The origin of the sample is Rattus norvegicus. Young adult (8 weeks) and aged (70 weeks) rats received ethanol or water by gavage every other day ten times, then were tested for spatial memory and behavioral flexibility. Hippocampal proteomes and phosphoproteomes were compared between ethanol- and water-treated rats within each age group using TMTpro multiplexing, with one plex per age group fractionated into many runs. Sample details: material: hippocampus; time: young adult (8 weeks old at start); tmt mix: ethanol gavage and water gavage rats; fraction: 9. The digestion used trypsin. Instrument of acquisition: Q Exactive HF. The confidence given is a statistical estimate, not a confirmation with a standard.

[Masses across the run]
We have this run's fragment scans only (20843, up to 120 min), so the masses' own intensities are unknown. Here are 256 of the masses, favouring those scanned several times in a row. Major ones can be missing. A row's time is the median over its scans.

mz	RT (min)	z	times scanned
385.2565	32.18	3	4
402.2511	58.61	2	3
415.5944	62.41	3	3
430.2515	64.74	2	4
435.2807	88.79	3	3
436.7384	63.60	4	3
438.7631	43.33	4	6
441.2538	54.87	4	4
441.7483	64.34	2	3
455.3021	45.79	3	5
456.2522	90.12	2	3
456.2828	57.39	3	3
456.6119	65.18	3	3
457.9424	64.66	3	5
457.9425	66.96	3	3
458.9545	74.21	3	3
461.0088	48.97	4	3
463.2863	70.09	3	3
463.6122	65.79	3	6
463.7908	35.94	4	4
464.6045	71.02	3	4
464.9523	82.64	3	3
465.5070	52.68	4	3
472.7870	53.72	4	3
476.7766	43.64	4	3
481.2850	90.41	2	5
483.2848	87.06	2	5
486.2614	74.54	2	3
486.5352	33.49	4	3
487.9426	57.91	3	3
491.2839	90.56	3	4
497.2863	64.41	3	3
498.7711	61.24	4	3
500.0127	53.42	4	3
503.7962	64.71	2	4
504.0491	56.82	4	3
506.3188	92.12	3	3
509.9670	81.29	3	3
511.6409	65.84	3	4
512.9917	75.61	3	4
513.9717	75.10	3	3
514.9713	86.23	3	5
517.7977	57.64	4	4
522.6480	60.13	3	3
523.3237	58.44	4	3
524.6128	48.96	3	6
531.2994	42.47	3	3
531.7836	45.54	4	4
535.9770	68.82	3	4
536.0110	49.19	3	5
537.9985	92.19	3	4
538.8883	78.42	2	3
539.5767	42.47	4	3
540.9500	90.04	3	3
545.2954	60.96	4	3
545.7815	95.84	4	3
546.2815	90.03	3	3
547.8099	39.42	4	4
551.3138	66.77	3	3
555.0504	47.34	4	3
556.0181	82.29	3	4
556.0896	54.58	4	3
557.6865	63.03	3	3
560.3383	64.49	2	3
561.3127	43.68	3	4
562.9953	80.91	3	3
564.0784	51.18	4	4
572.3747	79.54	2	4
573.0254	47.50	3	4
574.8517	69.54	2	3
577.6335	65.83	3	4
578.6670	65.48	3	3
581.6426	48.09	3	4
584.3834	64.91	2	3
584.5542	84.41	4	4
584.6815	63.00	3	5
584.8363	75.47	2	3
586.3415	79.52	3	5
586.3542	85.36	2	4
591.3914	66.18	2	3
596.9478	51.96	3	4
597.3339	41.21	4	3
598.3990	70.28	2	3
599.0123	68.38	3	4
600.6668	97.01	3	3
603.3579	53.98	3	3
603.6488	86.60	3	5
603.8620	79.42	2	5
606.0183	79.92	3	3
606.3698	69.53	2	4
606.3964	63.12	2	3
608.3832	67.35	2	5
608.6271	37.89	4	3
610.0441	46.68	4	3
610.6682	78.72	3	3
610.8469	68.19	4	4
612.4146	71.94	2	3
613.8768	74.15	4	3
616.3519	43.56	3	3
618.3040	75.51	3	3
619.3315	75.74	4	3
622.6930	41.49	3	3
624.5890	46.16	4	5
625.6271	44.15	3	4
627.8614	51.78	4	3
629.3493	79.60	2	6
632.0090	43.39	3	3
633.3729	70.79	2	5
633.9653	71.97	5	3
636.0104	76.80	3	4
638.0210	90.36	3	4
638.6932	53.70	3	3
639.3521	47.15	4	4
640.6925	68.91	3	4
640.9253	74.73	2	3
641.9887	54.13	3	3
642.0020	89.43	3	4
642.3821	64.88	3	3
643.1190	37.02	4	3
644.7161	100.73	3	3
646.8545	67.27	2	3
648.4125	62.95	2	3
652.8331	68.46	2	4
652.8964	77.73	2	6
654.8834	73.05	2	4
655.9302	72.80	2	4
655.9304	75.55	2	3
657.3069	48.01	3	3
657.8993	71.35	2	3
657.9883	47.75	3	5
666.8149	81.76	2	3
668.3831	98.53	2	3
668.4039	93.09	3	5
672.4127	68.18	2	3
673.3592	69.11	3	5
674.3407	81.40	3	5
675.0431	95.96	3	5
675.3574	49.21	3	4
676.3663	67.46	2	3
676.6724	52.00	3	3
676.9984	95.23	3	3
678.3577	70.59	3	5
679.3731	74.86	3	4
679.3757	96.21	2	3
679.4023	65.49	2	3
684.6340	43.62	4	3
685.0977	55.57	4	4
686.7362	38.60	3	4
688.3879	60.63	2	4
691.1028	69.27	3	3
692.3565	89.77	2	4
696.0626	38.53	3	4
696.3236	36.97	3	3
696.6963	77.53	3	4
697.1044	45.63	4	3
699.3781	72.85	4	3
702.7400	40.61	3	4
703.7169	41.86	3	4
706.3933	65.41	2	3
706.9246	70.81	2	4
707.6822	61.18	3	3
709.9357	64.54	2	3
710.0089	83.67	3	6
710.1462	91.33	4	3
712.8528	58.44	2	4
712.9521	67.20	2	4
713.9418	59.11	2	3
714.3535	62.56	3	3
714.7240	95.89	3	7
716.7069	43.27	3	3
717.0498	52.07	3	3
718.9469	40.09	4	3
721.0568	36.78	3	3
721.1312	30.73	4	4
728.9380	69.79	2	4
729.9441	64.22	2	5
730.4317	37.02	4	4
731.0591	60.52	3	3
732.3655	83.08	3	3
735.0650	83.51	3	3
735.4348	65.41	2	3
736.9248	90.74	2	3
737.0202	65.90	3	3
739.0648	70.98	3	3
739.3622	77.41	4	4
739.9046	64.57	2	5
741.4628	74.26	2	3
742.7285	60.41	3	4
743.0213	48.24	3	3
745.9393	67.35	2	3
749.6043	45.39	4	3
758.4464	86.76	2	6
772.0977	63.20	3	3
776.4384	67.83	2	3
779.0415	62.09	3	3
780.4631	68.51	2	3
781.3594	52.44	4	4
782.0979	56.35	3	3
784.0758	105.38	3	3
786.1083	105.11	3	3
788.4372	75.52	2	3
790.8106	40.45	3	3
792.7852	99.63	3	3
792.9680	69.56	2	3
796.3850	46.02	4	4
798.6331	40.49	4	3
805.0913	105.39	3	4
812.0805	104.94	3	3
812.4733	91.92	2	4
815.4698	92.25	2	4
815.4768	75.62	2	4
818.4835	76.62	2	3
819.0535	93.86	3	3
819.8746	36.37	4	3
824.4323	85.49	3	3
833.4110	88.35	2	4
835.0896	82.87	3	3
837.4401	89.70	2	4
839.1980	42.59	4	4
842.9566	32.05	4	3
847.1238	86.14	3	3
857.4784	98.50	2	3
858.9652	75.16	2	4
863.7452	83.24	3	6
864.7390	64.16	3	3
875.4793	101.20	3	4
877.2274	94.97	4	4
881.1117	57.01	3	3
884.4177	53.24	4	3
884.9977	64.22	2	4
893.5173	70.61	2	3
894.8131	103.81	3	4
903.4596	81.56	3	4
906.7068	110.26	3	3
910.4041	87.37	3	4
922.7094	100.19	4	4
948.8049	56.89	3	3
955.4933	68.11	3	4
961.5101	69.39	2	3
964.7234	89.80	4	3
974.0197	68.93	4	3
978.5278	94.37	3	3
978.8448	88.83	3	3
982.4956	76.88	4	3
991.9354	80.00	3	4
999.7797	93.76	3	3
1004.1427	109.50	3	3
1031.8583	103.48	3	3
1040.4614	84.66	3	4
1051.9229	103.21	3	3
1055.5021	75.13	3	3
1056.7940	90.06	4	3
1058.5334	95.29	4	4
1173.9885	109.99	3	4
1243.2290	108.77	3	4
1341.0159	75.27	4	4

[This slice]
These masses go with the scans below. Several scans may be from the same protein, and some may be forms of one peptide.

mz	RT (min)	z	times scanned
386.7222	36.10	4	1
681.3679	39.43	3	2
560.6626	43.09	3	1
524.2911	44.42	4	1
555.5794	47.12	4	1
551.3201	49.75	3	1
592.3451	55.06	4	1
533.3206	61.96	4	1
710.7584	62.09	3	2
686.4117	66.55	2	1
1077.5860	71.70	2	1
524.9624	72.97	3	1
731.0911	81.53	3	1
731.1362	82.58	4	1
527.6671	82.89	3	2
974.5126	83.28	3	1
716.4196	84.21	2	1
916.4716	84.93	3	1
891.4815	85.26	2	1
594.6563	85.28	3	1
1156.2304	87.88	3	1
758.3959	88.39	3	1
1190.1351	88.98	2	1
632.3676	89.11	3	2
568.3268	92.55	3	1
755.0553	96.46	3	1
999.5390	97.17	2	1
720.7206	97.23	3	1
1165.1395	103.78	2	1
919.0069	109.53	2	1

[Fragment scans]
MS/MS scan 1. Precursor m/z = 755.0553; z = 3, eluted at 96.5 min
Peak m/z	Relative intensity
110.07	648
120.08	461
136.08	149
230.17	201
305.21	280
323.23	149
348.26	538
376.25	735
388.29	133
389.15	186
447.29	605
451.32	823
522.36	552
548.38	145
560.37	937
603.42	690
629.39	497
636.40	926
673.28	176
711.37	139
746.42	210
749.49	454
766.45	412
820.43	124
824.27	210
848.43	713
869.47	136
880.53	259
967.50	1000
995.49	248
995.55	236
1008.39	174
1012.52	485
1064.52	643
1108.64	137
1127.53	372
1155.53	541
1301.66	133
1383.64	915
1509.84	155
ID: (+304.21)-AALC(+47.98)HFC(+57.02)IDMLNAK(+304.21)
Confidence: 90%
Alternatives: none
Protein: Alpha-soluble NSF attachment protein (Napa, P54921)
Assigned peaks: 110.07 imm. H | 120.08 imm. F | 305.21 intact tag | 348.26 a1 | 376.25 b1 | 389.15 int. C(+57.02)ID | 447.29 b2 | 451.32 y1 | 522.36 y2 | 560.37 b3 | 636.40 y3 | 711.37 b4 | 749.49 y4 | 820.43 a5 | 848.43 b5 | 880.53 y5 | 967.50 a6 | 995.49 b6 | 995.55 y6 | 1108.64 y7 | 1127.53 a7 | 1155.53 b7 | 1383.64 b9

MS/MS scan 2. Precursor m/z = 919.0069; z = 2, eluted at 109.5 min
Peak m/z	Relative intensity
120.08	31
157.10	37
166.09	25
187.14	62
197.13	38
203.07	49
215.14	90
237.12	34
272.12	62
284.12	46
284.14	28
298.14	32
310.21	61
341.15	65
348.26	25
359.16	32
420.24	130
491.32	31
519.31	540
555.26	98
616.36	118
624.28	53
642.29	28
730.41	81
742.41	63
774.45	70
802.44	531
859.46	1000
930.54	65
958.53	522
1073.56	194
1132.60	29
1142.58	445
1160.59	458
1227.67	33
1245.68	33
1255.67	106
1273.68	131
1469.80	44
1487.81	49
ID: (+304.21)-DVPWGVDSLITLAF
Confidence: 99%
Alternatives: none
Protein: Fascin (Fscn1, P85845)
Assigned peaks: 120.08 imm. F | 157.10 int. GV | 166.09 y1 | 187.14 int. IT-CO | 197.13 int. VP | 203.07 int. DS | 215.14 int. IT | 237.12 y2 | 272.12 int. GVD | 284.14 int. PW | 359.16 int. GVDS | 420.24 b1 | 491.32 a2 | 519.31 b2 | 555.26 int. PWGVD | 616.36 b3 | 642.29 int. PWGVDS | 774.45 a4 | 802.44 b4 | 859.46 b5 | 930.54 a6 | 958.53 b6 | 1073.56 b7 | 1132.60 a8 | 1142.58 b8-H2O | 1160.59 b8 | 1245.68 a9 | 1255.67 b9-H2O | 1273.68 b9 | 1469.80 b11-H2O | 1487.81 b11

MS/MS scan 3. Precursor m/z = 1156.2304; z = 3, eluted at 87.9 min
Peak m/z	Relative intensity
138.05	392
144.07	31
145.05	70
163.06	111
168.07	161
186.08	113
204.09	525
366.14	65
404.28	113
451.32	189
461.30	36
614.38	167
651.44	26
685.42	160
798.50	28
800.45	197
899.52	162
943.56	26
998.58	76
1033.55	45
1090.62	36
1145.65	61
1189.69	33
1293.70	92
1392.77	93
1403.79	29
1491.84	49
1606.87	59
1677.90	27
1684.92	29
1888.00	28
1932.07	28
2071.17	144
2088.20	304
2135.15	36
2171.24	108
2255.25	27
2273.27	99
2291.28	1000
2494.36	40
ID: (+304.21)-VGPN(+1378.48)GTLFVVDAYK(+304.21)
Confidence: 90%
Alternatives: none
Protein: Adipocyte plasma membrane-associated protein (Apmap, Q7TP48)
Assigned peaks: 138.05 HexNAc fragment oxonium | 144.07 HexNAc fragment oxonium | 168.07 HexNAc-2H2O oxonium | 186.08 HexNAc-H2O oxonium | 204.09 HexNAc oxonium | 366.14 HexHexNAc oxonium | 404.28 b1 | 451.32 y1 | 461.30 b2 | 614.38 y2 | 685.42 y3 | 800.45 y4 | 899.52 y5 | 943.56 b7 | 998.58 y6 | 1090.62 b8 | 1145.65 y7 | 1189.69 b9 | 1403.79 b11 | 1684.92 y13 | 2088.20 Y0 | 2291.28 Y1 | 2494.36 Y2

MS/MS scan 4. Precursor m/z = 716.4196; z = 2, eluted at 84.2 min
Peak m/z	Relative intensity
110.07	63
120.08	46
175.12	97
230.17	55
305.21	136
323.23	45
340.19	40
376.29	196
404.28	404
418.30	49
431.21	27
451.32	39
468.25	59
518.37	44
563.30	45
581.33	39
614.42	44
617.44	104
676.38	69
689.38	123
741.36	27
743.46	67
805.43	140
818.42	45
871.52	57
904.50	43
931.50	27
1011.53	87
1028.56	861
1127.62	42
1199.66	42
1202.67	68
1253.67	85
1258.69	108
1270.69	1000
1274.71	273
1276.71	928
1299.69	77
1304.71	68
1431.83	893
ID: (+304.21)-VPLEQLC(+57.02)LR
Confidence: 99%
Alternatives: none
Protein: RNA helicase (Dhx57, A0A0G2JZH9)
Assigned peaks: 175.12 y1 | 305.21 intact tag | 340.19 int. PLE | 376.29 a1 | 404.28 b1 | 431.21 y3-NH3 | 468.25 int. PLEQ | 581.33 int. PLEQL | 614.42 b3 | 689.38 y5 | 741.36 int. PLEQLC(+57.02) | 743.46 b4 | 818.42 y6 | 871.52 b5 | 931.50 y7 | 1011.53 y8-NH3 | 1028.56 y8 | 1431.83 parent

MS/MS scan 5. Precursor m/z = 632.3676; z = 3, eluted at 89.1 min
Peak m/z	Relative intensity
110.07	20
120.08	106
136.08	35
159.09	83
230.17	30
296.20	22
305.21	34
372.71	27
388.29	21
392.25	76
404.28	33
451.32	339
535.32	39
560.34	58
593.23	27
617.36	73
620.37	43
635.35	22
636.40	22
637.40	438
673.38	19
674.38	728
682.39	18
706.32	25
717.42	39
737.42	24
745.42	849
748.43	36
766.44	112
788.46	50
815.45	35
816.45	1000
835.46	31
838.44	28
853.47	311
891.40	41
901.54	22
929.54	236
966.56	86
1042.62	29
ID: (+304.21)-SPAGGAALLSEWK(+304.21)
Confidence: 99%
Alternatives: none
Protein: Sphingomyelin phosphodiesterase 3 (Smpd3, O35049)
Assigned peaks: 159.09 imm. W | 305.21 intact tag | 392.25 b1 | 451.32 y1 | 560.34 b3 | 617.36 b4 | 620.37 y2-NH3 | 637.40 y2 | 674.38 b5 | 717.42 a6 | 745.42 b6 | 748.43 y3-H2O | 766.44 y3 | 788.46 a7 | 816.45 b7 | 835.46 y4-H2O | 853.47 y4 | 901.54 a8 | 929.54 b8 | 966.56 y5 | 1042.62 b9
Further peaks fit a co-eluting peptide: (+304.21)-VMFSSFGQIEEC(+57.02)R, 3+, precursor 631.98. Ions: 535.32 b2 | 593.23 y4 | 682.39 b3 | 706.32 y5 | 891.40 y7

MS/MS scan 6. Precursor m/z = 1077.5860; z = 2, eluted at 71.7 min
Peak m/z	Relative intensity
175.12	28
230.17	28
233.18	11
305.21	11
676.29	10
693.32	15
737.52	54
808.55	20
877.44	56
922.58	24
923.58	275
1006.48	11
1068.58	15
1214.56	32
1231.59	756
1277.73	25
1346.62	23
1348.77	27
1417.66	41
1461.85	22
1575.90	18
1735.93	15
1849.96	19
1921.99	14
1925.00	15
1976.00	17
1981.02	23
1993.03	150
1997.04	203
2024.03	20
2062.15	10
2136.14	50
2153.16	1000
ID: (+304.21)-K(+304.21)ADPQEAINC(+57.02)LMR
Confidence: 99%
Alternatives: none
Protein: Alpha-soluble NSF attachment protein (Napa, P54921)
Assigned peaks: 175.12 y1 | 305.21 intact tag | 676.29 y5-NH3 | 693.32 y5 | 737.52 b1 | 808.55 b2 | 877.44 y7 | 923.58 b3 | 1006.48 y8 | 1068.58 parent-H2O²⁺ | 1214.56 y10-NH3 | 1231.59 y10 | 1277.73 b6 | 1346.62 y11 | 1348.77 b7 | 1417.66 y12 | 1461.85 b8 | 1575.90 b9 | 1735.93 b10

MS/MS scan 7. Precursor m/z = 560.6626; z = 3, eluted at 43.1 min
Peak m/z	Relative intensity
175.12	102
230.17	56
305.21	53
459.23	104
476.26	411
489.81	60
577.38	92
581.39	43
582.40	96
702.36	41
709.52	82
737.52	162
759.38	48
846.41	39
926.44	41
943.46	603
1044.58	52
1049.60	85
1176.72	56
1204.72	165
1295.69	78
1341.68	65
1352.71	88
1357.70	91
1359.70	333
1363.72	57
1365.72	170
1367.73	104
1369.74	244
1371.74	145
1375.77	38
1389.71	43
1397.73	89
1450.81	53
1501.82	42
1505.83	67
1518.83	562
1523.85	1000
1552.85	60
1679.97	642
ID: (+304.21)-K(+304.21)PSGPEPGFR
Confidence: 99%
Alternatives: none
Protein: Protein OSCP1 (Oscp1, Q4QQS3)
Assigned peaks: 175.12 y1 | 305.21 intact tag | 459.23 y4-NH3 | 476.26 y4 | 489.81 b4²⁺ | 702.36 y6 | 709.52 a1 | 737.52 b1 | 759.38 y7 | 846.41 y8 | 926.44 y9-NH3 | 943.46 y9 | 1176.72 a6 | 1204.72 b6 | 1679.97 parent

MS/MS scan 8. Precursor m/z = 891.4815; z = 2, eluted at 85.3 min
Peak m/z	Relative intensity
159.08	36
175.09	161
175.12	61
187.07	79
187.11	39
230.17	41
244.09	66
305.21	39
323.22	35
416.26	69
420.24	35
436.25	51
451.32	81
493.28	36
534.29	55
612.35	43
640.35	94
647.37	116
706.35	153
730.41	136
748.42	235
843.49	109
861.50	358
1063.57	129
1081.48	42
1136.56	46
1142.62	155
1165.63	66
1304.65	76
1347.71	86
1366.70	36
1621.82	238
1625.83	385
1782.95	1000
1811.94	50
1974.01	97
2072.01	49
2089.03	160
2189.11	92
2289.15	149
ID: (+304.21)-MGFPATTLQDIQR
Confidence: 90%
Alternatives: none
Protein: Conserved oligomeric Golgi complex subunit 4 (Cog4, A6IZ72)
Assigned peaks: 175.12 y1 | 305.21 intact tag | 416.26 y3 | 436.25 b1 | 493.28 b2 | 612.35 a3 | 640.35 b3 | 1142.62 y10 | 1366.70 b10

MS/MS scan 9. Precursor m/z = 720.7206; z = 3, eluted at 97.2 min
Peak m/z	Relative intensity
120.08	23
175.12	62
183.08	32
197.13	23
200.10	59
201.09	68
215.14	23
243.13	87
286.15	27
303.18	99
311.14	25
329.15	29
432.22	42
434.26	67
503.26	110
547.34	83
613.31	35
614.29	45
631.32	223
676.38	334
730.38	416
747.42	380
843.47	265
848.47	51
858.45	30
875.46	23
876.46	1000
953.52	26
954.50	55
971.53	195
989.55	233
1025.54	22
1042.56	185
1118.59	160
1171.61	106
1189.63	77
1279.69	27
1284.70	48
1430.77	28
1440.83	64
ID: (+304.21)-ELEAELEAQLVQAEQR
Confidence: 99%
Alternatives: none
Protein: Nuclear distribution protein nudE-like 1 (Ndel1, Q78PB6)
Assigned peaks: 175.12 y1 | 183.08 int. EA-H2O | 200.10 int. AQ | 201.09 int. EA | 215.14 int. LE-CO | 243.13 int. LE | 286.15 y2-NH3 | 303.18 y2 | 311.14 int. EAQ-H2O | 329.15 int. EAQ | 432.22 y3 | 434.26 b1 | 503.26 y4 | 547.34 b2 | 613.31 y5-H2O | 614.29 y5-NH3 | 631.32 y5 | 676.38 b3 | 730.38 y6 | 747.42 b4 | 843.47 y7 | 848.47 a5 | 858.45 b5-H2O | 876.46 b5 | 953.52 y8-H2O | 954.50 y8-NH3 | 971.53 y8 | 989.55 b6 | 1025.54 y9-NH3 | 1042.56 y9 | 1118.59 b7 | 1171.61 y10 | 1189.63 b8 | 1284.70 y11 | 1430.77 b10

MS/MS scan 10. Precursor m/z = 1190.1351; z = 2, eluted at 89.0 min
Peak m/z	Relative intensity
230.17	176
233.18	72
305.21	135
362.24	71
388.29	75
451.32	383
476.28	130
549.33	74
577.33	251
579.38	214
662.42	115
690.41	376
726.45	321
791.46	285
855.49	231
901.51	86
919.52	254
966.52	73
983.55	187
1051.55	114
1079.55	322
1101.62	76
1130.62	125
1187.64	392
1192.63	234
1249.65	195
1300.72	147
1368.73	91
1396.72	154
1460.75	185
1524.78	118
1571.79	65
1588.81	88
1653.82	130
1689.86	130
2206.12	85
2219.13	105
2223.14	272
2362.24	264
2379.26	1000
ID: (+304.21)-GNTLTQC(+57.02)LGFQEFQK(+304.21)
Confidence: 99%
Alternatives: none
Protein: Spectrin beta chain (LOC314251, A6HCB4)
Assigned peaks: 305.21 intact tag | 362.24 b1 | 451.32 y1 | 476.28 b2 | 549.33 a3 | 577.33 b3 | 579.38 y2 | 662.42 a4 | 690.41 b4 | 726.45 y3 | 791.46 b5 | 855.49 y4 | 901.51 b6-H2O | 919.52 b6 | 966.52 y5-NH3 | 983.55 y5 | 1051.55 a7 | 1079.55 b7 | 1130.62 y6 | 1187.64 y7 | 1192.63 b8 | 1249.65 b9 | 1300.72 y8 | 1368.73 a10 | 1396.72 b10 | 1460.75 y9 | 1524.78 b11 | 1571.79 y10-NH3 | 1588.81 y10 | 1653.82 b12 | 1689.86 y11 | 2379.26 parent

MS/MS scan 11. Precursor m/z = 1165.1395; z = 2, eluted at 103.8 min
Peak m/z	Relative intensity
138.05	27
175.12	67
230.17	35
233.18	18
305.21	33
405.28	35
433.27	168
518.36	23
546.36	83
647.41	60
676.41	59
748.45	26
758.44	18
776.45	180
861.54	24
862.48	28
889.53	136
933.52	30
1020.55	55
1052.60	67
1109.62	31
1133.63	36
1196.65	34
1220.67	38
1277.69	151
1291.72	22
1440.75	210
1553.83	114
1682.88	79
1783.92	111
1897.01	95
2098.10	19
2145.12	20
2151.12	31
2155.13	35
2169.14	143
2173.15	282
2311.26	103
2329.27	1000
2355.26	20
ID: (+304.21)-QLTEIYGSLSAGEFQLIR
Confidence: 99%
Alternatives: none
Protein: Protein OSCP1 (Oscp1, Q4QQS3)
Assigned peaks: 175.12 y1 | 305.21 intact tag | 405.28 a1 | 433.27 b1 | 518.36 a2 | 546.36 b2 | 647.41 b3 | 676.41 y5 | 748.45 a4 | 758.44 b4-H2O | 776.45 b4 | 861.54 a5 | 862.48 y7 | 889.53 b5 | 933.52 y8 | 1020.55 y9 | 1052.60 b6 | 1109.62 b7 | 1133.63 y10 | 1196.65 b8 | 1220.67 y11 | 1277.69 y12 | 1291.72 b9-H2O | 1440.75 y13 | 1553.83 y14 | 1682.88 y15 | 1783.92 y16 | 1897.01 y17 | 2329.27 parent

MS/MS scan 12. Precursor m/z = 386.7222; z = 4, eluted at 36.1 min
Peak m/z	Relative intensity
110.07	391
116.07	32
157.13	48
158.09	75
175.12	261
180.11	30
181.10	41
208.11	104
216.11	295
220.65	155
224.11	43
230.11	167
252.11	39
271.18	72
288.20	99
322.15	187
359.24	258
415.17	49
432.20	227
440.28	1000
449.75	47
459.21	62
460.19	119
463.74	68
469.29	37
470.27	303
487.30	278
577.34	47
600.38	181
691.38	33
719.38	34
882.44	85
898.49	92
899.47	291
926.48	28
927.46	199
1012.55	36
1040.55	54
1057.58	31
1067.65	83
ID: (+304.21)-QPNHYLQALR
Confidence: 99%
Alternatives: none
Protein: Copine-6 (Cpne6, A6KH05)
Assigned peaks: 110.07 imm. H | 158.09 y1-NH3 | 175.12 y1 | 224.11 int. NH-CO | 252.11 int. NH | 271.18 y2-NH3 | 288.20 y2 | 359.24 y3 | 415.17 int. NHY | 463.74 b5-H2O²⁺ | 469.29 y4-H2O | 470.27 y4-NH3 | 487.30 y4 | 600.38 y5 | 926.48 b5-H2O | 927.46 b5-NH3 | 1040.55 b6-NH3 | 1057.58 b6

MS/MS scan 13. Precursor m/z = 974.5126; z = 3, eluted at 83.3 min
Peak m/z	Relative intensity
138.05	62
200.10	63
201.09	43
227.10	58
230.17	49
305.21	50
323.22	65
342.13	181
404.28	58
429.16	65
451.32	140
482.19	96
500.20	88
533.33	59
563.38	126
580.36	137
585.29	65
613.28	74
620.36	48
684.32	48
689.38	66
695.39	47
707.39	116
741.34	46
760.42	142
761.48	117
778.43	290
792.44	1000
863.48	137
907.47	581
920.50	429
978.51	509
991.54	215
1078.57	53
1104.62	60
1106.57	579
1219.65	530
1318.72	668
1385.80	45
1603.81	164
ID: (+304.21)-VESSAEAQIVPEDSALAGAPDEK(+304.21)
Confidence: 99%
Alternatives: none
Protein: Microtubule-associated protein (Map2, A0A8I6GHK9)
Assigned peaks: 200.10 int. AQ | 201.09 int. AE | 227.10 int. PE | 305.21 intact tag | 342.13 int. PED | 404.28 b1 | 429.16 int. PEDS | 451.32 y1 | 500.20 int. PEDSA | 533.33 b2 | 580.36 y2 | 613.28 int. PEDSAL | 620.36 b3 | 689.38 b4-H2O | 695.39 y3 | 707.39 b4 | 760.42 b5-H2O | 778.43 b5 | 792.44 y4 | 863.48 y5 | 907.47 b6 | 920.50 y6 | 978.51 b7 | 991.54 y7 | 1078.57 a8 | 1104.62 y8 | 1106.57 b8 | 1219.65 b9 | 1318.72 b10 | 1603.81 y13

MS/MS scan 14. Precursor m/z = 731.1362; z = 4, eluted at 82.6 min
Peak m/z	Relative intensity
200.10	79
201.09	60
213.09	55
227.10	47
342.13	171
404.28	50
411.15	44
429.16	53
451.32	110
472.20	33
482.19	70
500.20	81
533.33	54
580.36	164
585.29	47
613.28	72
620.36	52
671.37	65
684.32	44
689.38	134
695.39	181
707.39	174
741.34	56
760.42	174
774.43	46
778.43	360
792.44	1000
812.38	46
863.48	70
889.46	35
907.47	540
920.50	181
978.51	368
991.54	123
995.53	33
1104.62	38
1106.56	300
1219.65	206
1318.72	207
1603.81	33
The same neutral mass as scan 13, at another charge. The peaks in common include that scan's y2, y3, y4, y5, y6, y7, y8 and y13.
ID: (+304.21)-VESSAEAQIVPEDSALAGAPDEK(+304.21)
Confidence: 99%
Alternatives: none
Protein: Microtubule-associated protein (Map2, A0A8I6GHK9)
Assigned peaks: 200.10 int. AQ | 201.09 int. AE | 213.09 int. PD | 227.10 int. PE | 342.13 int. PED | 404.28 b1 | 429.16 int. PEDS | 451.32 y1 | 500.20 int. PEDSA | 533.33 b2 | 580.36 y2 | 613.28 int. PEDSAL | 620.36 b3 | 689.38 b4-H2O | 695.39 y3 | 707.39 b4 | 760.42 b5-H2O | 774.43 y4-H2O | 778.43 b5 | 792.44 y4 | 863.48 y5 | 889.46 b6-H2O | 907.47 b6 | 920.50 y6 | 978.51 b7 | 991.54 y7 | 1104.62 y8 | 1106.56 b8 | 1219.65 b9 | 1318.72 b10 | 1603.81 y13

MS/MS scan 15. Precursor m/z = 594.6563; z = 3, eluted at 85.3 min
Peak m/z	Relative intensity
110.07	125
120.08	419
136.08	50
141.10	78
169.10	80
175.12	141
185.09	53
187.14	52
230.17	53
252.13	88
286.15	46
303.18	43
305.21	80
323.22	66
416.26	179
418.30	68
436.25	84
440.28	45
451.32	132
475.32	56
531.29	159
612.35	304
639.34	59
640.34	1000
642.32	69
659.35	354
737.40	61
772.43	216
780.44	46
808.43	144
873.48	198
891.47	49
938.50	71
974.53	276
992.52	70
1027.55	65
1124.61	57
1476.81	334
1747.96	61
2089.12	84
The same neutral mass as scan 8, at another charge and at about the same time. The peaks in common include scan 8's b1, b3, y1 and y3.
ID: (+304.21)-MGFPATTLQDIQR
Confidence: 99%
Alternatives: none
Protein: Conserved oligomeric Golgi complex subunit 4 (Cog4, A6IZ72)
Assigned peaks: 120.08 imm. F | 141.10 int. PA-CO | 169.10 int. PA | 175.12 y1 | 286.15 y2-NH3 | 303.18 y2 | 305.21 intact tag | 416.26 y3 | 436.25 b1 | 531.29 y4 | 612.35 a3 | 640.34 b3 | 642.32 y5-NH3 | 659.35 y5 | 737.40 b4 | 772.43 y6 | 780.44 a5 | 808.43 b5 | 873.48 y7 | 891.47 b6-H2O | 974.53 y8 | 992.52 b7-H2O | 1027.55 y9-H2O | 1124.61 y10-H2O

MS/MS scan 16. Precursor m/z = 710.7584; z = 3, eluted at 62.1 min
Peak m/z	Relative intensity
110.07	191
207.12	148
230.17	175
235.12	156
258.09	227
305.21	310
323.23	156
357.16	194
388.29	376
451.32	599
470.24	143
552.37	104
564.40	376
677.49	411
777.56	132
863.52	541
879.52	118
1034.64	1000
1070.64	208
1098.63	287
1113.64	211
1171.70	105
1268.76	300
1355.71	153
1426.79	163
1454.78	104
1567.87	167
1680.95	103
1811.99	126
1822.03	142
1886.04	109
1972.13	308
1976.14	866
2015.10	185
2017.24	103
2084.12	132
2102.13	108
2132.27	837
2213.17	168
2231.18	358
ID: DTLTK(+304.21)PHPC(+57.02)VLLK(+304.21)
Confidence: 75%
Alternatives: none
Protein: Copine-6 (Cpne6, A6KH05), if the peptide is right
Assigned peaks: 110.07 imm. H | 305.21 intact tag | 451.32 y1 | 564.40 y2 | 677.49 y3 | 863.52 b5

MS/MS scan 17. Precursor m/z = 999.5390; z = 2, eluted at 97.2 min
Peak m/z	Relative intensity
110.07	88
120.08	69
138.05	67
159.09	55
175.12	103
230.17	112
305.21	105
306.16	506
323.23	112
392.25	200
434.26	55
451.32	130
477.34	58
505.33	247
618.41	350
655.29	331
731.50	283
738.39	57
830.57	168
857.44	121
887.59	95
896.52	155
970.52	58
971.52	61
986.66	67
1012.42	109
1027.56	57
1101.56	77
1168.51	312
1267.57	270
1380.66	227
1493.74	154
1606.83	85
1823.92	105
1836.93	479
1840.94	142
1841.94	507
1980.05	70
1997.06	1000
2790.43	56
ID: (+304.21)-SIIIVGVGNADFSDMR
Confidence: 99%
Alternatives: none
Protein: Copine-6 (Cpne6, A6KH05)
Assigned peaks: 120.08 imm. F | 175.12 y1 | 305.21 intact tag | 306.16 y2 | 392.25 b1 | 477.34 a2 | 505.33 b2 | 618.41 b3 | 655.29 y5 | 731.50 b4 | 830.57 b5 | 887.59 b6 | 986.66 b7 | 1012.42 y9 | 1168.51 y11 | 1267.57 y12 | 1380.66 y13 | 1493.74 y14 | 1606.83 y15

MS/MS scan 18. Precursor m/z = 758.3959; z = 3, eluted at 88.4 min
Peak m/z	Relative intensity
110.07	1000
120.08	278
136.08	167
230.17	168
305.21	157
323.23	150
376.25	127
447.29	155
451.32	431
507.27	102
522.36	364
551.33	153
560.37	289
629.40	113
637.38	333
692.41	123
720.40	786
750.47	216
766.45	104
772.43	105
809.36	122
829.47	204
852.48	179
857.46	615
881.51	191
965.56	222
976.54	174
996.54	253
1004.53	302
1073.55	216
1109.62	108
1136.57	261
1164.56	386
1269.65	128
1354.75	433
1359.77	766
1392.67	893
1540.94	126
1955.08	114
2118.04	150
Compared with scan 1, the neutral mass is about 10.02 Da heavier. Recurring here: scan 1's b1, b2, b3, y1 and y2.
ID: (+304.21)-AALC(+57.02)HFC(+57.02)IDMLN(+0.98)AK(+304.21)
Confidence: 99%
Alternatives: none
Protein: Alpha-soluble NSF attachment protein (Napa, P54921)
Assigned peaks: 110.07 imm. H | 120.08 imm. F | 305.21 intact tag | 376.25 b1 | 447.29 b2 | 451.32 y1 | 522.36 y2 | 560.37 b3 | 637.38 y3 | 692.41 a4 | 720.40 b4 | 750.47 y4 | 829.47 a5 | 857.46 b5 | 881.51 y5 | 976.54 a6 | 996.54 y6 | 1004.53 b6 | 1109.62 y7 | 1136.57 a7 | 1164.56 b7 | 1269.65 y8 | 1392.67 b9

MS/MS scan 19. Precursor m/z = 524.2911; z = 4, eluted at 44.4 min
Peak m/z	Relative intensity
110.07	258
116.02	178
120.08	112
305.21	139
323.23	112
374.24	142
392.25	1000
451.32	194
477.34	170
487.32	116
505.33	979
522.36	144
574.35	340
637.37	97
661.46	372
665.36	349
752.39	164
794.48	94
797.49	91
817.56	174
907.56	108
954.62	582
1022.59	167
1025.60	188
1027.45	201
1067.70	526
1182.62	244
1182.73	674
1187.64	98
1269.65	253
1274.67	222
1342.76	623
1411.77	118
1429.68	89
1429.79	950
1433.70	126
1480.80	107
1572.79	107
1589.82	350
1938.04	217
ID: (+304.21)-SLC(+57.02)SC(+57.02)DIHRPLK(+304.21)
Confidence: 99%
Alternatives: none
Protein: Copine-6 (Cpne6, A6KH05)
Assigned peaks: 110.07 imm. H | 305.21 intact tag | 392.25 b1 | 451.32 y1 | 477.34 a2 | 487.32 b2-H2O | 505.33 b2 | 637.37 a3 | 661.46 y3 | 665.36 b3 | 752.39 b4 | 817.56 y4 | 954.62 y5 | 1027.45 b6 | 1067.70 y6 | 1182.73 y7 | 1342.76 y8 | 1411.77 y9-H2O | 1429.79 y9 | 1433.70 b9 | 1572.79 y10-NH3 | 1589.82 y10

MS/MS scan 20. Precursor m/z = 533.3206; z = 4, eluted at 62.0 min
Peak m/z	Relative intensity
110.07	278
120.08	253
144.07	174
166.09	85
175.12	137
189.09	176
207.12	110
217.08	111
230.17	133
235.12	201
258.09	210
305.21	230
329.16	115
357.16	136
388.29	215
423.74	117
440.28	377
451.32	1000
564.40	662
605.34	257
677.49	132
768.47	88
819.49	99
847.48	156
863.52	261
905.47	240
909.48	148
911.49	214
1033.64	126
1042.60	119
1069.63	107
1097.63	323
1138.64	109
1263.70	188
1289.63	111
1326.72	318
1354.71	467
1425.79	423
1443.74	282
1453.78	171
ID: DTLTK(+304.21)PHPC(+57.02)VLLK(+304.21)
Confidence: 99%
Alternatives: none
Protein: Copine-6 (Cpne6, A6KH05)
Assigned peaks: 110.07 imm. H | 189.09 a2 | 207.12 int. PH-CO | 217.08 b2 | 235.12 int. PH | 258.09 int. PC(+57.02) | 305.21 intact tag | 357.16 int. PC(+57.02)V | 451.32 y1 | 564.40 y2 | 677.49 y3 | 768.47 int. TK(+304.21)PH | 863.52 b5 | 1033.64 y6 | 1069.63 a7 | 1097.63 b7 | 1326.72 a9 | 1354.71 b9 | 1425.79 a10 | 1453.78 b10

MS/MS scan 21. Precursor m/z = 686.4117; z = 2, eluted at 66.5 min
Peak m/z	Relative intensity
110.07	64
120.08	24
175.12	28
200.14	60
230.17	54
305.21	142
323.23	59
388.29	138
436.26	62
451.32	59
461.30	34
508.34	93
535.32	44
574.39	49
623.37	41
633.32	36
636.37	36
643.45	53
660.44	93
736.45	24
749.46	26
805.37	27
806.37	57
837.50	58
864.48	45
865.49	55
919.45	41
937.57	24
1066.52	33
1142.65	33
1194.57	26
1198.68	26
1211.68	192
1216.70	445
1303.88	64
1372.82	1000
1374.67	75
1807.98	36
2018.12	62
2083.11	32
ID: (+304.21)-MVTIDGK(+304.21)
Confidence: 90%
Alternatives: none
Protein: Metabotropic glutamate receptor 8 (Grm8, P70579)
Assigned peaks: 305.21 intact tag | 436.26 b1 | 451.32 y1 | 508.34 y2 | 535.32 b2 | 623.37 y3 | 636.37 b3 | 736.45 y4 | 749.46 b4 | 837.50 y5 | 864.48 b5

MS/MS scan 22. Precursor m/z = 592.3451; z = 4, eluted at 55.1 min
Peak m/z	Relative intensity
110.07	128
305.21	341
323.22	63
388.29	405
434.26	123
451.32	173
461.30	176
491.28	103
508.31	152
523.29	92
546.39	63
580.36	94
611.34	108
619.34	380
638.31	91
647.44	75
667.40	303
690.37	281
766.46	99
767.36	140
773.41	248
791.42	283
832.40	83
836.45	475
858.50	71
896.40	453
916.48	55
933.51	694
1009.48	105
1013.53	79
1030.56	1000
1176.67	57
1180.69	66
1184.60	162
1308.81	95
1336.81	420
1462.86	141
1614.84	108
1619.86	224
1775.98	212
ID: (+304.21)-EGQATLK(+304.21)PPPQHLWR
Confidence: 99%
Alternatives: none
Protein: 3',5'-cyclic-AMP phosphodiesterase 4A (Pde4a, P54748)
Assigned peaks: 110.07 imm. H | 305.21 intact tag | 434.26 b1 | 491.28 b2 | 546.39 int. LK(+304.21) | 611.34 y4 | 619.34 b3 | 647.44 int. TLK(+304.21) | 690.37 b4 | 773.41 b5-H2O | 791.42 b5 | 836.45 y6 | 916.48 y7-NH3 | 933.51 y7 | 1013.53 y8-NH3 | 1030.56 y8 | 1308.81 a7 | 1336.81 b7 | 1462.86 y9

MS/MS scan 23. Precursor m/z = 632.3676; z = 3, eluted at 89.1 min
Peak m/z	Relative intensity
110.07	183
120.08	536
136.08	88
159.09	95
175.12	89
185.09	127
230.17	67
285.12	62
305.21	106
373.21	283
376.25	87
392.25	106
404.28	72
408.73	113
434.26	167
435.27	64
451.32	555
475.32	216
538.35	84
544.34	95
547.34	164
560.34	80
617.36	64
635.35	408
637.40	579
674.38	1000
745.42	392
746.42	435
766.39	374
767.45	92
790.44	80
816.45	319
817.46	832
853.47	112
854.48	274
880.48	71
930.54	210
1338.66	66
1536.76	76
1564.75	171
Same precursor as scan 5 and at about the same time. The peaks in common include that scan's b3, b4, b5, b6, b7, y1, y2 and y4.
ID: (+304.21)-SPAGGAALLSEWK(+304.21)
Confidence: 99%
Alternatives: none
Protein: Sphingomyelin phosphodiesterase 3 (Smpd3, O35049)
Assigned peaks: 159.09 imm. W | 305.21 intact tag | 392.25 b1 | 451.32 y1 | 560.34 b3 | 617.36 b4 | 637.40 y2 | 674.38 b5 | 745.42 b6 | 816.45 b7 | 853.47 y4

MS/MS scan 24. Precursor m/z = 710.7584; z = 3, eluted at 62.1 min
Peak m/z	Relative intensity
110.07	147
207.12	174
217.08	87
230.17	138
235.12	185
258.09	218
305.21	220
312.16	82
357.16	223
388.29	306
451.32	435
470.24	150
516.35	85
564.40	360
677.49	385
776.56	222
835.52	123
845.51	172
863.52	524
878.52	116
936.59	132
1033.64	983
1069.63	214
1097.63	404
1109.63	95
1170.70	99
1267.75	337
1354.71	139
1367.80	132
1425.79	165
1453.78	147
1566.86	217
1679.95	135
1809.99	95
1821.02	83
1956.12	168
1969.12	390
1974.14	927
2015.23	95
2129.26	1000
The same neutral mass as scan 20, at another charge and at about the same time. The peaks in common include that scan's b5, b7, b9, b10, y1, y2, y3 and y6.
ID: DTLTK(+304.21)PHPC(+57.02)VLLK(+304.21)
Confidence: 99%
Alternatives: none
Protein: Copine-6 (Cpne6, A6KH05)
Assigned peaks: 110.07 imm. H | 207.12 int. PH-CO | 217.08 b2 | 235.12 int. PH | 258.09 int. PC(+57.02) | 305.21 intact tag | 312.16 b3-H2O | 357.16 int. PC(+57.02)V | 451.32 y1 | 470.24 int. PC(+57.02)VL | 564.40 y2 | 677.49 y3 | 776.56 y4 | 835.52 a5 | 845.51 b5-H2O | 863.52 b5 | 936.59 y5 | 1033.64 y6 | 1069.63 a7 | 1097.63 b7 | 1170.70 y7 | 1267.75 y8 | 1354.71 b9 | 1425.79 a10 | 1453.78 b10 | 1566.86 b11 | 1679.95 b12 | 2015.23 y12

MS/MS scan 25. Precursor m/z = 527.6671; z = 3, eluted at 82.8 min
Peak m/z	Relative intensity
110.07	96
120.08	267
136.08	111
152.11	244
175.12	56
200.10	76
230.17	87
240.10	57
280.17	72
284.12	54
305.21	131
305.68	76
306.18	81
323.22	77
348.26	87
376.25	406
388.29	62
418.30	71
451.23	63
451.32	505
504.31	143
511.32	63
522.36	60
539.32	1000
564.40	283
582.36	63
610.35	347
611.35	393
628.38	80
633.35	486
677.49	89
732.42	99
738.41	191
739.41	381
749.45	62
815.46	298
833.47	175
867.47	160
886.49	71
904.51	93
ID: (+304.21)-AQEVTALLK(+304.21)
Confidence: 99%
Alternatives: none
Protein: Spectrin beta chain (LOC314251, A6HCB4)
Assigned peaks: 305.21 intact tag | 348.26 a1 | 376.25 b1 | 451.32 y1 | 504.31 b2 | 564.40 y2 | 633.35 b3 | 677.49 y3 | 732.42 b4 | 815.46 b5-H2O | 833.47 b5 | 886.49 b6-H2O | 904.51 b6

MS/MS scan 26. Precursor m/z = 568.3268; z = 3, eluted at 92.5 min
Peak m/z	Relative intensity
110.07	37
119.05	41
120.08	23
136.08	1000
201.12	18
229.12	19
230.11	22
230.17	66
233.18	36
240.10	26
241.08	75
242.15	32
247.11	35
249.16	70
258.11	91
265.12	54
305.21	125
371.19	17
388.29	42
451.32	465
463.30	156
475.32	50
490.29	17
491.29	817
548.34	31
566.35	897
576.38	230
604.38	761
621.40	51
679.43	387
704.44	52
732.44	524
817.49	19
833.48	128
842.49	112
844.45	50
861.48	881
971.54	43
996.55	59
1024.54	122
ID: (+304.21)-WIQEYLDK(+304.21)
Confidence: 99%
Alternatives: none
Protein: Stromal cell-derived factor 1 (Cxcl12, Q80YV8)
Assigned peaks: 136.08 imm. Y | 201.12 int. LD-CO | 229.12 int. LD | 230.11 int. QE-CO | 240.10 int. QE-H2O | 242.15 int. IQ | 258.11 int. QE | 305.21 intact tag | 371.19 int. IQE | 451.32 y1 | 463.30 a1 | 491.29 b1 | 548.34 y2-H2O | 566.35 y2 | 576.38 a2 | 604.38 b2 | 679.43 y3 | 704.44 a3 | 732.44 b3 | 833.48 a4 | 842.49 y4 | 844.45 b4-NH3 | 861.48 b4 | 971.54 y5 | 996.55 a5 | 1024.54 b5

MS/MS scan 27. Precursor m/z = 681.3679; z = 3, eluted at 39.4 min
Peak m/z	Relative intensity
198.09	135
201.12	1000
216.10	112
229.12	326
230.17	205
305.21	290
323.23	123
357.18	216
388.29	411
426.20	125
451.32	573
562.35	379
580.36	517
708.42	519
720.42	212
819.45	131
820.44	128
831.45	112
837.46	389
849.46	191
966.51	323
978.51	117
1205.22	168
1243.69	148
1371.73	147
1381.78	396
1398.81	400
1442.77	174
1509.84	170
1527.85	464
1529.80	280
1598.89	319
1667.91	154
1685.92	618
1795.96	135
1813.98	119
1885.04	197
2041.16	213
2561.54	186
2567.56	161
ID: DLQSAEK(+304.21)EEQEK(+304.21)
Confidence: 99%
Alternatives: none
Protein: Synaptotagmin-1 (Syt1, P21707)
Assigned peaks: 198.09 int. QS-H2O | 201.12 a2 | 216.10 int. QS | 229.12 b2 | 305.21 intact tag | 357.18 b3 | 426.20 b4-H2O | 451.32 y1 | 562.35 y2-H2O | 580.36 y2 | 708.42 y3 | 720.42 int. SAEK(+304.21) | 819.45 y4-H2O | 820.44 y4-NH3 | 837.46 y4 | 966.51 y5 | 1381.78 y6-NH3 | 1398.81 y6 | 1509.84 y7-H2O | 1527.85 y7 | 1598.89 y8 | 1667.91 y9-H2O | 1685.92 y9 | 1795.96 y10-H2O | 1813.98 y10

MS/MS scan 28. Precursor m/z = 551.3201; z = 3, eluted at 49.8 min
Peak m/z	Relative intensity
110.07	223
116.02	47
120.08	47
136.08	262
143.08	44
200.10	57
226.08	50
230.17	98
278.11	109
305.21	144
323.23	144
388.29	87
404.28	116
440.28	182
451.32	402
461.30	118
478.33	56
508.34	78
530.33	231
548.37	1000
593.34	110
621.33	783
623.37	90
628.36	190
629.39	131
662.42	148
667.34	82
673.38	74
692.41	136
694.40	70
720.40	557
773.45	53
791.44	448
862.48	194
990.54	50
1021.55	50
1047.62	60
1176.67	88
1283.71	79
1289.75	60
ID: (+304.21)-VGC(+57.02)VAAQNPK(+304.21)
Confidence: 99%
Alternatives: none
Protein: DENN domain containing 4A (Dennd4a, D4A518)
Assigned peaks: 143.08 int. AA | 200.10 int. AQ | 305.21 intact tag | 404.28 b1 | 451.32 y1 | 461.30 b2 | 548.37 y2 | 593.34 a3 | 621.33 b3 | 662.42 y3 | 692.41 a4 | 720.40 b4 | 773.45 y4-NH3 | 791.44 b5 | 862.48 b6 | 990.54 b7

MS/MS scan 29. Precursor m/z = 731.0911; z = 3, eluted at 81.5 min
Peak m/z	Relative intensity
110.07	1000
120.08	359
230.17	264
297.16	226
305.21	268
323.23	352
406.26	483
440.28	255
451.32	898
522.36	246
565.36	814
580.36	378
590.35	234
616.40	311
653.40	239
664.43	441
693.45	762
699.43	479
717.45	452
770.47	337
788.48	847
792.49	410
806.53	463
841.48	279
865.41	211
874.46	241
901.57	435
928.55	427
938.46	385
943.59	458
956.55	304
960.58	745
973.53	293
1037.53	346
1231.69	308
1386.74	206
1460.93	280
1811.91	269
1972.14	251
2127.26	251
ID: (+304.21)-TPLTALNTDPAGAVNK(+304.21)
Confidence: 99%
Alternatives: none
Protein: DNA-binding protein inhibitor ID-4 (rCG_44146, A6J6Z3)
Assigned peaks: 297.16 int. PAGA | 305.21 intact tag | 406.26 b1 | 451.32 y1 | 565.36 y2 | 616.40 b3 | 664.43 y3 | 699.43 b4-H2O | 717.45 b4 | 770.47 b5-H2O | 788.48 b5 | 792.49 y5 | 901.57 b6 | 960.58 y7 | 1231.69 b9

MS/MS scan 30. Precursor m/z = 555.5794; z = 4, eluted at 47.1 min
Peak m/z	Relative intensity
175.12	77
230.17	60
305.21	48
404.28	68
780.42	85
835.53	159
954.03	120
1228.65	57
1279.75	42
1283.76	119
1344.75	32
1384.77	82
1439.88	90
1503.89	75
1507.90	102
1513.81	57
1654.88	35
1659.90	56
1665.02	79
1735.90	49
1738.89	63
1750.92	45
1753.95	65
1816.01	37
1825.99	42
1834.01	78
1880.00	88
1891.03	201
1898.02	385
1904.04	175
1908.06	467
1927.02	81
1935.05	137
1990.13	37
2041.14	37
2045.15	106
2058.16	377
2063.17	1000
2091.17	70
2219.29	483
ID: (+304.21)-VFNDK(+304.21)GDEVK(+304.21)R
Confidence: 90%
Alternatives: none
Protein: Protein OSCP1 (Oscp1, Q4QQS3)
Assigned peaks: 175.12 y1 | 305.21 intact tag | 404.28 b1 | 780.42 b4 | 835.53 y4 | 1384.77 b7 | 1439.88 y7 | 1513.81 b8 | 1816.01 y10 | 2219.29 parent

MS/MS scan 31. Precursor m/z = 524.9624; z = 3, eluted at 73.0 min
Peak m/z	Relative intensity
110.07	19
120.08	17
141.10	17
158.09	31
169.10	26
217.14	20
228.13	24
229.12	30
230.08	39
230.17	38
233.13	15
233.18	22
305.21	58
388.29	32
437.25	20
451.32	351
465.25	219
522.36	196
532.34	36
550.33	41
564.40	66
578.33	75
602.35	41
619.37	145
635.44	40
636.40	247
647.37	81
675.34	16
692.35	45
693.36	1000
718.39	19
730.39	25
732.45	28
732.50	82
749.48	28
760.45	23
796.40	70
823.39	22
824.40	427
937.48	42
Compared with scan 1, this peptide measures about 690.28 Da lighter. Shared peaks include that scan's y1, y2, y3 and y4. Moved by the same mass: scan 1's b7 to 465.25 (b1 here), b9 to 693.36 (b3 here).
ID: (+304.21)-C(+57.02)IDMLNAK(+304.21)
Confidence: 99%
Alternatives: none
Protein: Alpha-soluble NSF attachment protein (Napa, P54921)
Assigned peaks: 228.13 int. LN | 229.12 int. ID | 305.21 intact tag | 437.25 a1 | 451.32 y1 | 465.25 b1 | 522.36 y2 | 550.33 a2 | 578.33 b2 | 619.37 y3-NH3 | 636.40 y3 | 675.34 b3-H2O | 693.36 b3 | 732.45 y4-NH3 | 749.48 y4 | 796.40 a4 | 824.40 b4 | 937.48 b5

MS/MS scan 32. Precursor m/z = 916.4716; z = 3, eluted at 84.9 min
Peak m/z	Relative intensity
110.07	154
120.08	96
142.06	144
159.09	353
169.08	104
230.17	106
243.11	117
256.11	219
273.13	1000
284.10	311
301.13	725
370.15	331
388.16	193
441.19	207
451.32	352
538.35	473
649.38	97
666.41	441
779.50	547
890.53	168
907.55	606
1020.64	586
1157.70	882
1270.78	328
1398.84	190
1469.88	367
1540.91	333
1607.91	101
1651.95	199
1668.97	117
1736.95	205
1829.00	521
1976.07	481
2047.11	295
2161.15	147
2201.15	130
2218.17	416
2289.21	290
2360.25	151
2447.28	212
ID: NWSAAGNAFC(+57.02)QAAQLHLQLQSK(+304.21)
Confidence: 99%
Alternatives: none
Protein: Alpha-soluble NSF attachment protein (Napa, P54921)
Assigned peaks: 110.07 imm. H | 120.08 imm. F | 159.09 imm. W | 243.11 int. AGN | 273.13 a2 | 284.10 b2-NH3 | 301.13 b2 | 370.15 b3-H2O | 388.16 b3 | 441.19 b4-H2O | 451.32 y1 | 538.35 y2 | 649.38 y3-NH3 | 666.41 y3 | 779.50 y4 | 890.53 y5-NH3 | 907.55 y5 | 1020.64 y6 | 1157.70 y7 | 1270.78 y8 | 1398.84 y9 | 1469.88 y10 | 1540.91 y11 | 1651.95 y12-NH3 | 1668.97 y12 | 1829.00 y13 | 1976.07 y14 | 2047.11 y15 | 2161.15 y16 | 2201.15 y17-NH3 | 2218.17 y17 | 2289.21 y18 | 2360.25 y19 | 2447.28 y20

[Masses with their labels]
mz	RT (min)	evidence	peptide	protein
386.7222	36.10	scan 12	(+304.21)-QPNHYLQALR	Cpne6
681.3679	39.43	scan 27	DLQSAEK(+304.21)EEQEK(+304.21)	Syt1
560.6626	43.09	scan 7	(+304.21)-K(+304.21)PSGPEPGFR	Oscp1
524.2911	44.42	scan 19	(+304.21)-SLC(+57.02)SC(+57.02)DIHRPLK(+304.21)	Cpne6
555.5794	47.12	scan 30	(+304.21)-VFNDK(+304.21)GDEVK(+304.21)R	Oscp1
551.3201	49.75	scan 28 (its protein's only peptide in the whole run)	(+304.21)-VGC(+57.02)VAAQNPK(+304.21)	Dennd4a (rests on one peptide)
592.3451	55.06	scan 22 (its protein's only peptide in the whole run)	(+304.21)-EGQATLK(+304.21)PPPQHLWR	Pde4a (rests on one peptide)
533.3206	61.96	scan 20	DTLTK(+304.21)PHPC(+57.02)VLLK(+304.21)	Cpne6
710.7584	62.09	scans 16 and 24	DTLTK(+304.21)PHPC(+57.02)VLLK(+304.21)	Cpne6
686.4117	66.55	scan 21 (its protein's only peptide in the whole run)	(+304.21)-MVTIDGK(+304.21)	Grm8 (rests on one peptide)
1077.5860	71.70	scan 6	(+304.21)-K(+304.21)ADPQEAINC(+57.02)LMR	Napa
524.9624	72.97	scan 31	(+304.21)-C(+57.02)IDMLNAK(+304.21)	Napa
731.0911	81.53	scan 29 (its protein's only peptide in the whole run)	(+304.21)-TPLTALNTDPAGAVNK(+304.21)	DNA-binding protein inhibitor ID-4 (A6J6Z3) (rests on one peptide)
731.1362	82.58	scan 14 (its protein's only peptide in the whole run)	(+304.21)-VESSAEAQIVPEDSALAGAPDEK(+304.21)	Map2 (rests on one peptide)
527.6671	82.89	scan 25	(+304.21)-AQEVTALLK(+304.21)	Spectrin beta chain (A6HCB4)
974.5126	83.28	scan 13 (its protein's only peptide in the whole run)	(+304.21)-VESSAEAQIVPEDSALAGAPDEK(+304.21)	Map2 (rests on one peptide)
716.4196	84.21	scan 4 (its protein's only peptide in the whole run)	(+304.21)-VPLEQLC(+57.02)LR	Dhx57 (rests on one peptide)
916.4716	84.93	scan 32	NWSAAGNAFC(+57.02)QAAQLHLQLQSK(+304.21)	Napa
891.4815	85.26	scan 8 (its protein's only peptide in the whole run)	(+304.21)-MGFPATTLQDIQR	Cog4 (rests on one peptide)
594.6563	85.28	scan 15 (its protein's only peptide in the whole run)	(+304.21)-MGFPATTLQDIQR	Cog4 (rests on one peptide)
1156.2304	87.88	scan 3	(+304.21)-VGPN(+1378.48)GTLFVVDAYK(+304.21)	Apmap
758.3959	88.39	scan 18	(+304.21)-AALC(+57.02)HFC(+57.02)IDMLN(+0.98)AK(+304.21)	Napa
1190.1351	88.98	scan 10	(+304.21)-GNTLTQC(+57.02)LGFQEFQK(+304.21)	Spectrin beta chain (A6HCB4)
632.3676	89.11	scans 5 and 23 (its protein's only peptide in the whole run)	(+304.21)-SPAGGAALLSEWK(+304.21)	Smpd3 (rests on one peptide)
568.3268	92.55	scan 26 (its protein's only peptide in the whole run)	(+304.21)-WIQEYLDK(+304.21)	Cxcl12 (rests on one peptide)
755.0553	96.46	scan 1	(+304.21)-AALC(+47.98)HFC(+57.02)IDMLNAK(+304.21)	Napa
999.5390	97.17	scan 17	(+304.21)-SIIIVGVGNADFSDMR	Cpne6
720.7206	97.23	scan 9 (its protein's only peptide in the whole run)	(+304.21)-ELEAELEAQLVQAEQR	Ndel1 (rests on one peptide)
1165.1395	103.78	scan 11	(+304.21)-QLTEIYGSLSAGEFQLIR	Oscp1
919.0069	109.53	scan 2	(+304.21)-DVPWGVDSLITLAF	Fscn1

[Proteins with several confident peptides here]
- Scans 1, 6, 18, 31 and 32: 4 peptides of Alpha-soluble NSF attachment protein (Napa, P54921). These scans cover residues 57-78, 94-106 and 209-222 of its 295 residues.
- Scans 7, 11 and 30: 3 peptides of Protein OSCP1 (Oscp1, Q4QQS3). These scans cover residues 142-159, 208-218 and 300-309 of its 379 residues.
- Scans 10 and 25: 2 peptides of Spectrin beta chain (LOC314251, A6HCB4). These scans cover residues 1161-1175 and 1263-1271 of its 2347 residues.
- Scans 12, 17, 19, 20 and 24: 4 peptides of Copine-6 (Cpne6, A6KH05). These scans cover residues 35-47, 213-224, 333-342 and 465-480 of its 557 residues. Scan 16 may belong here too.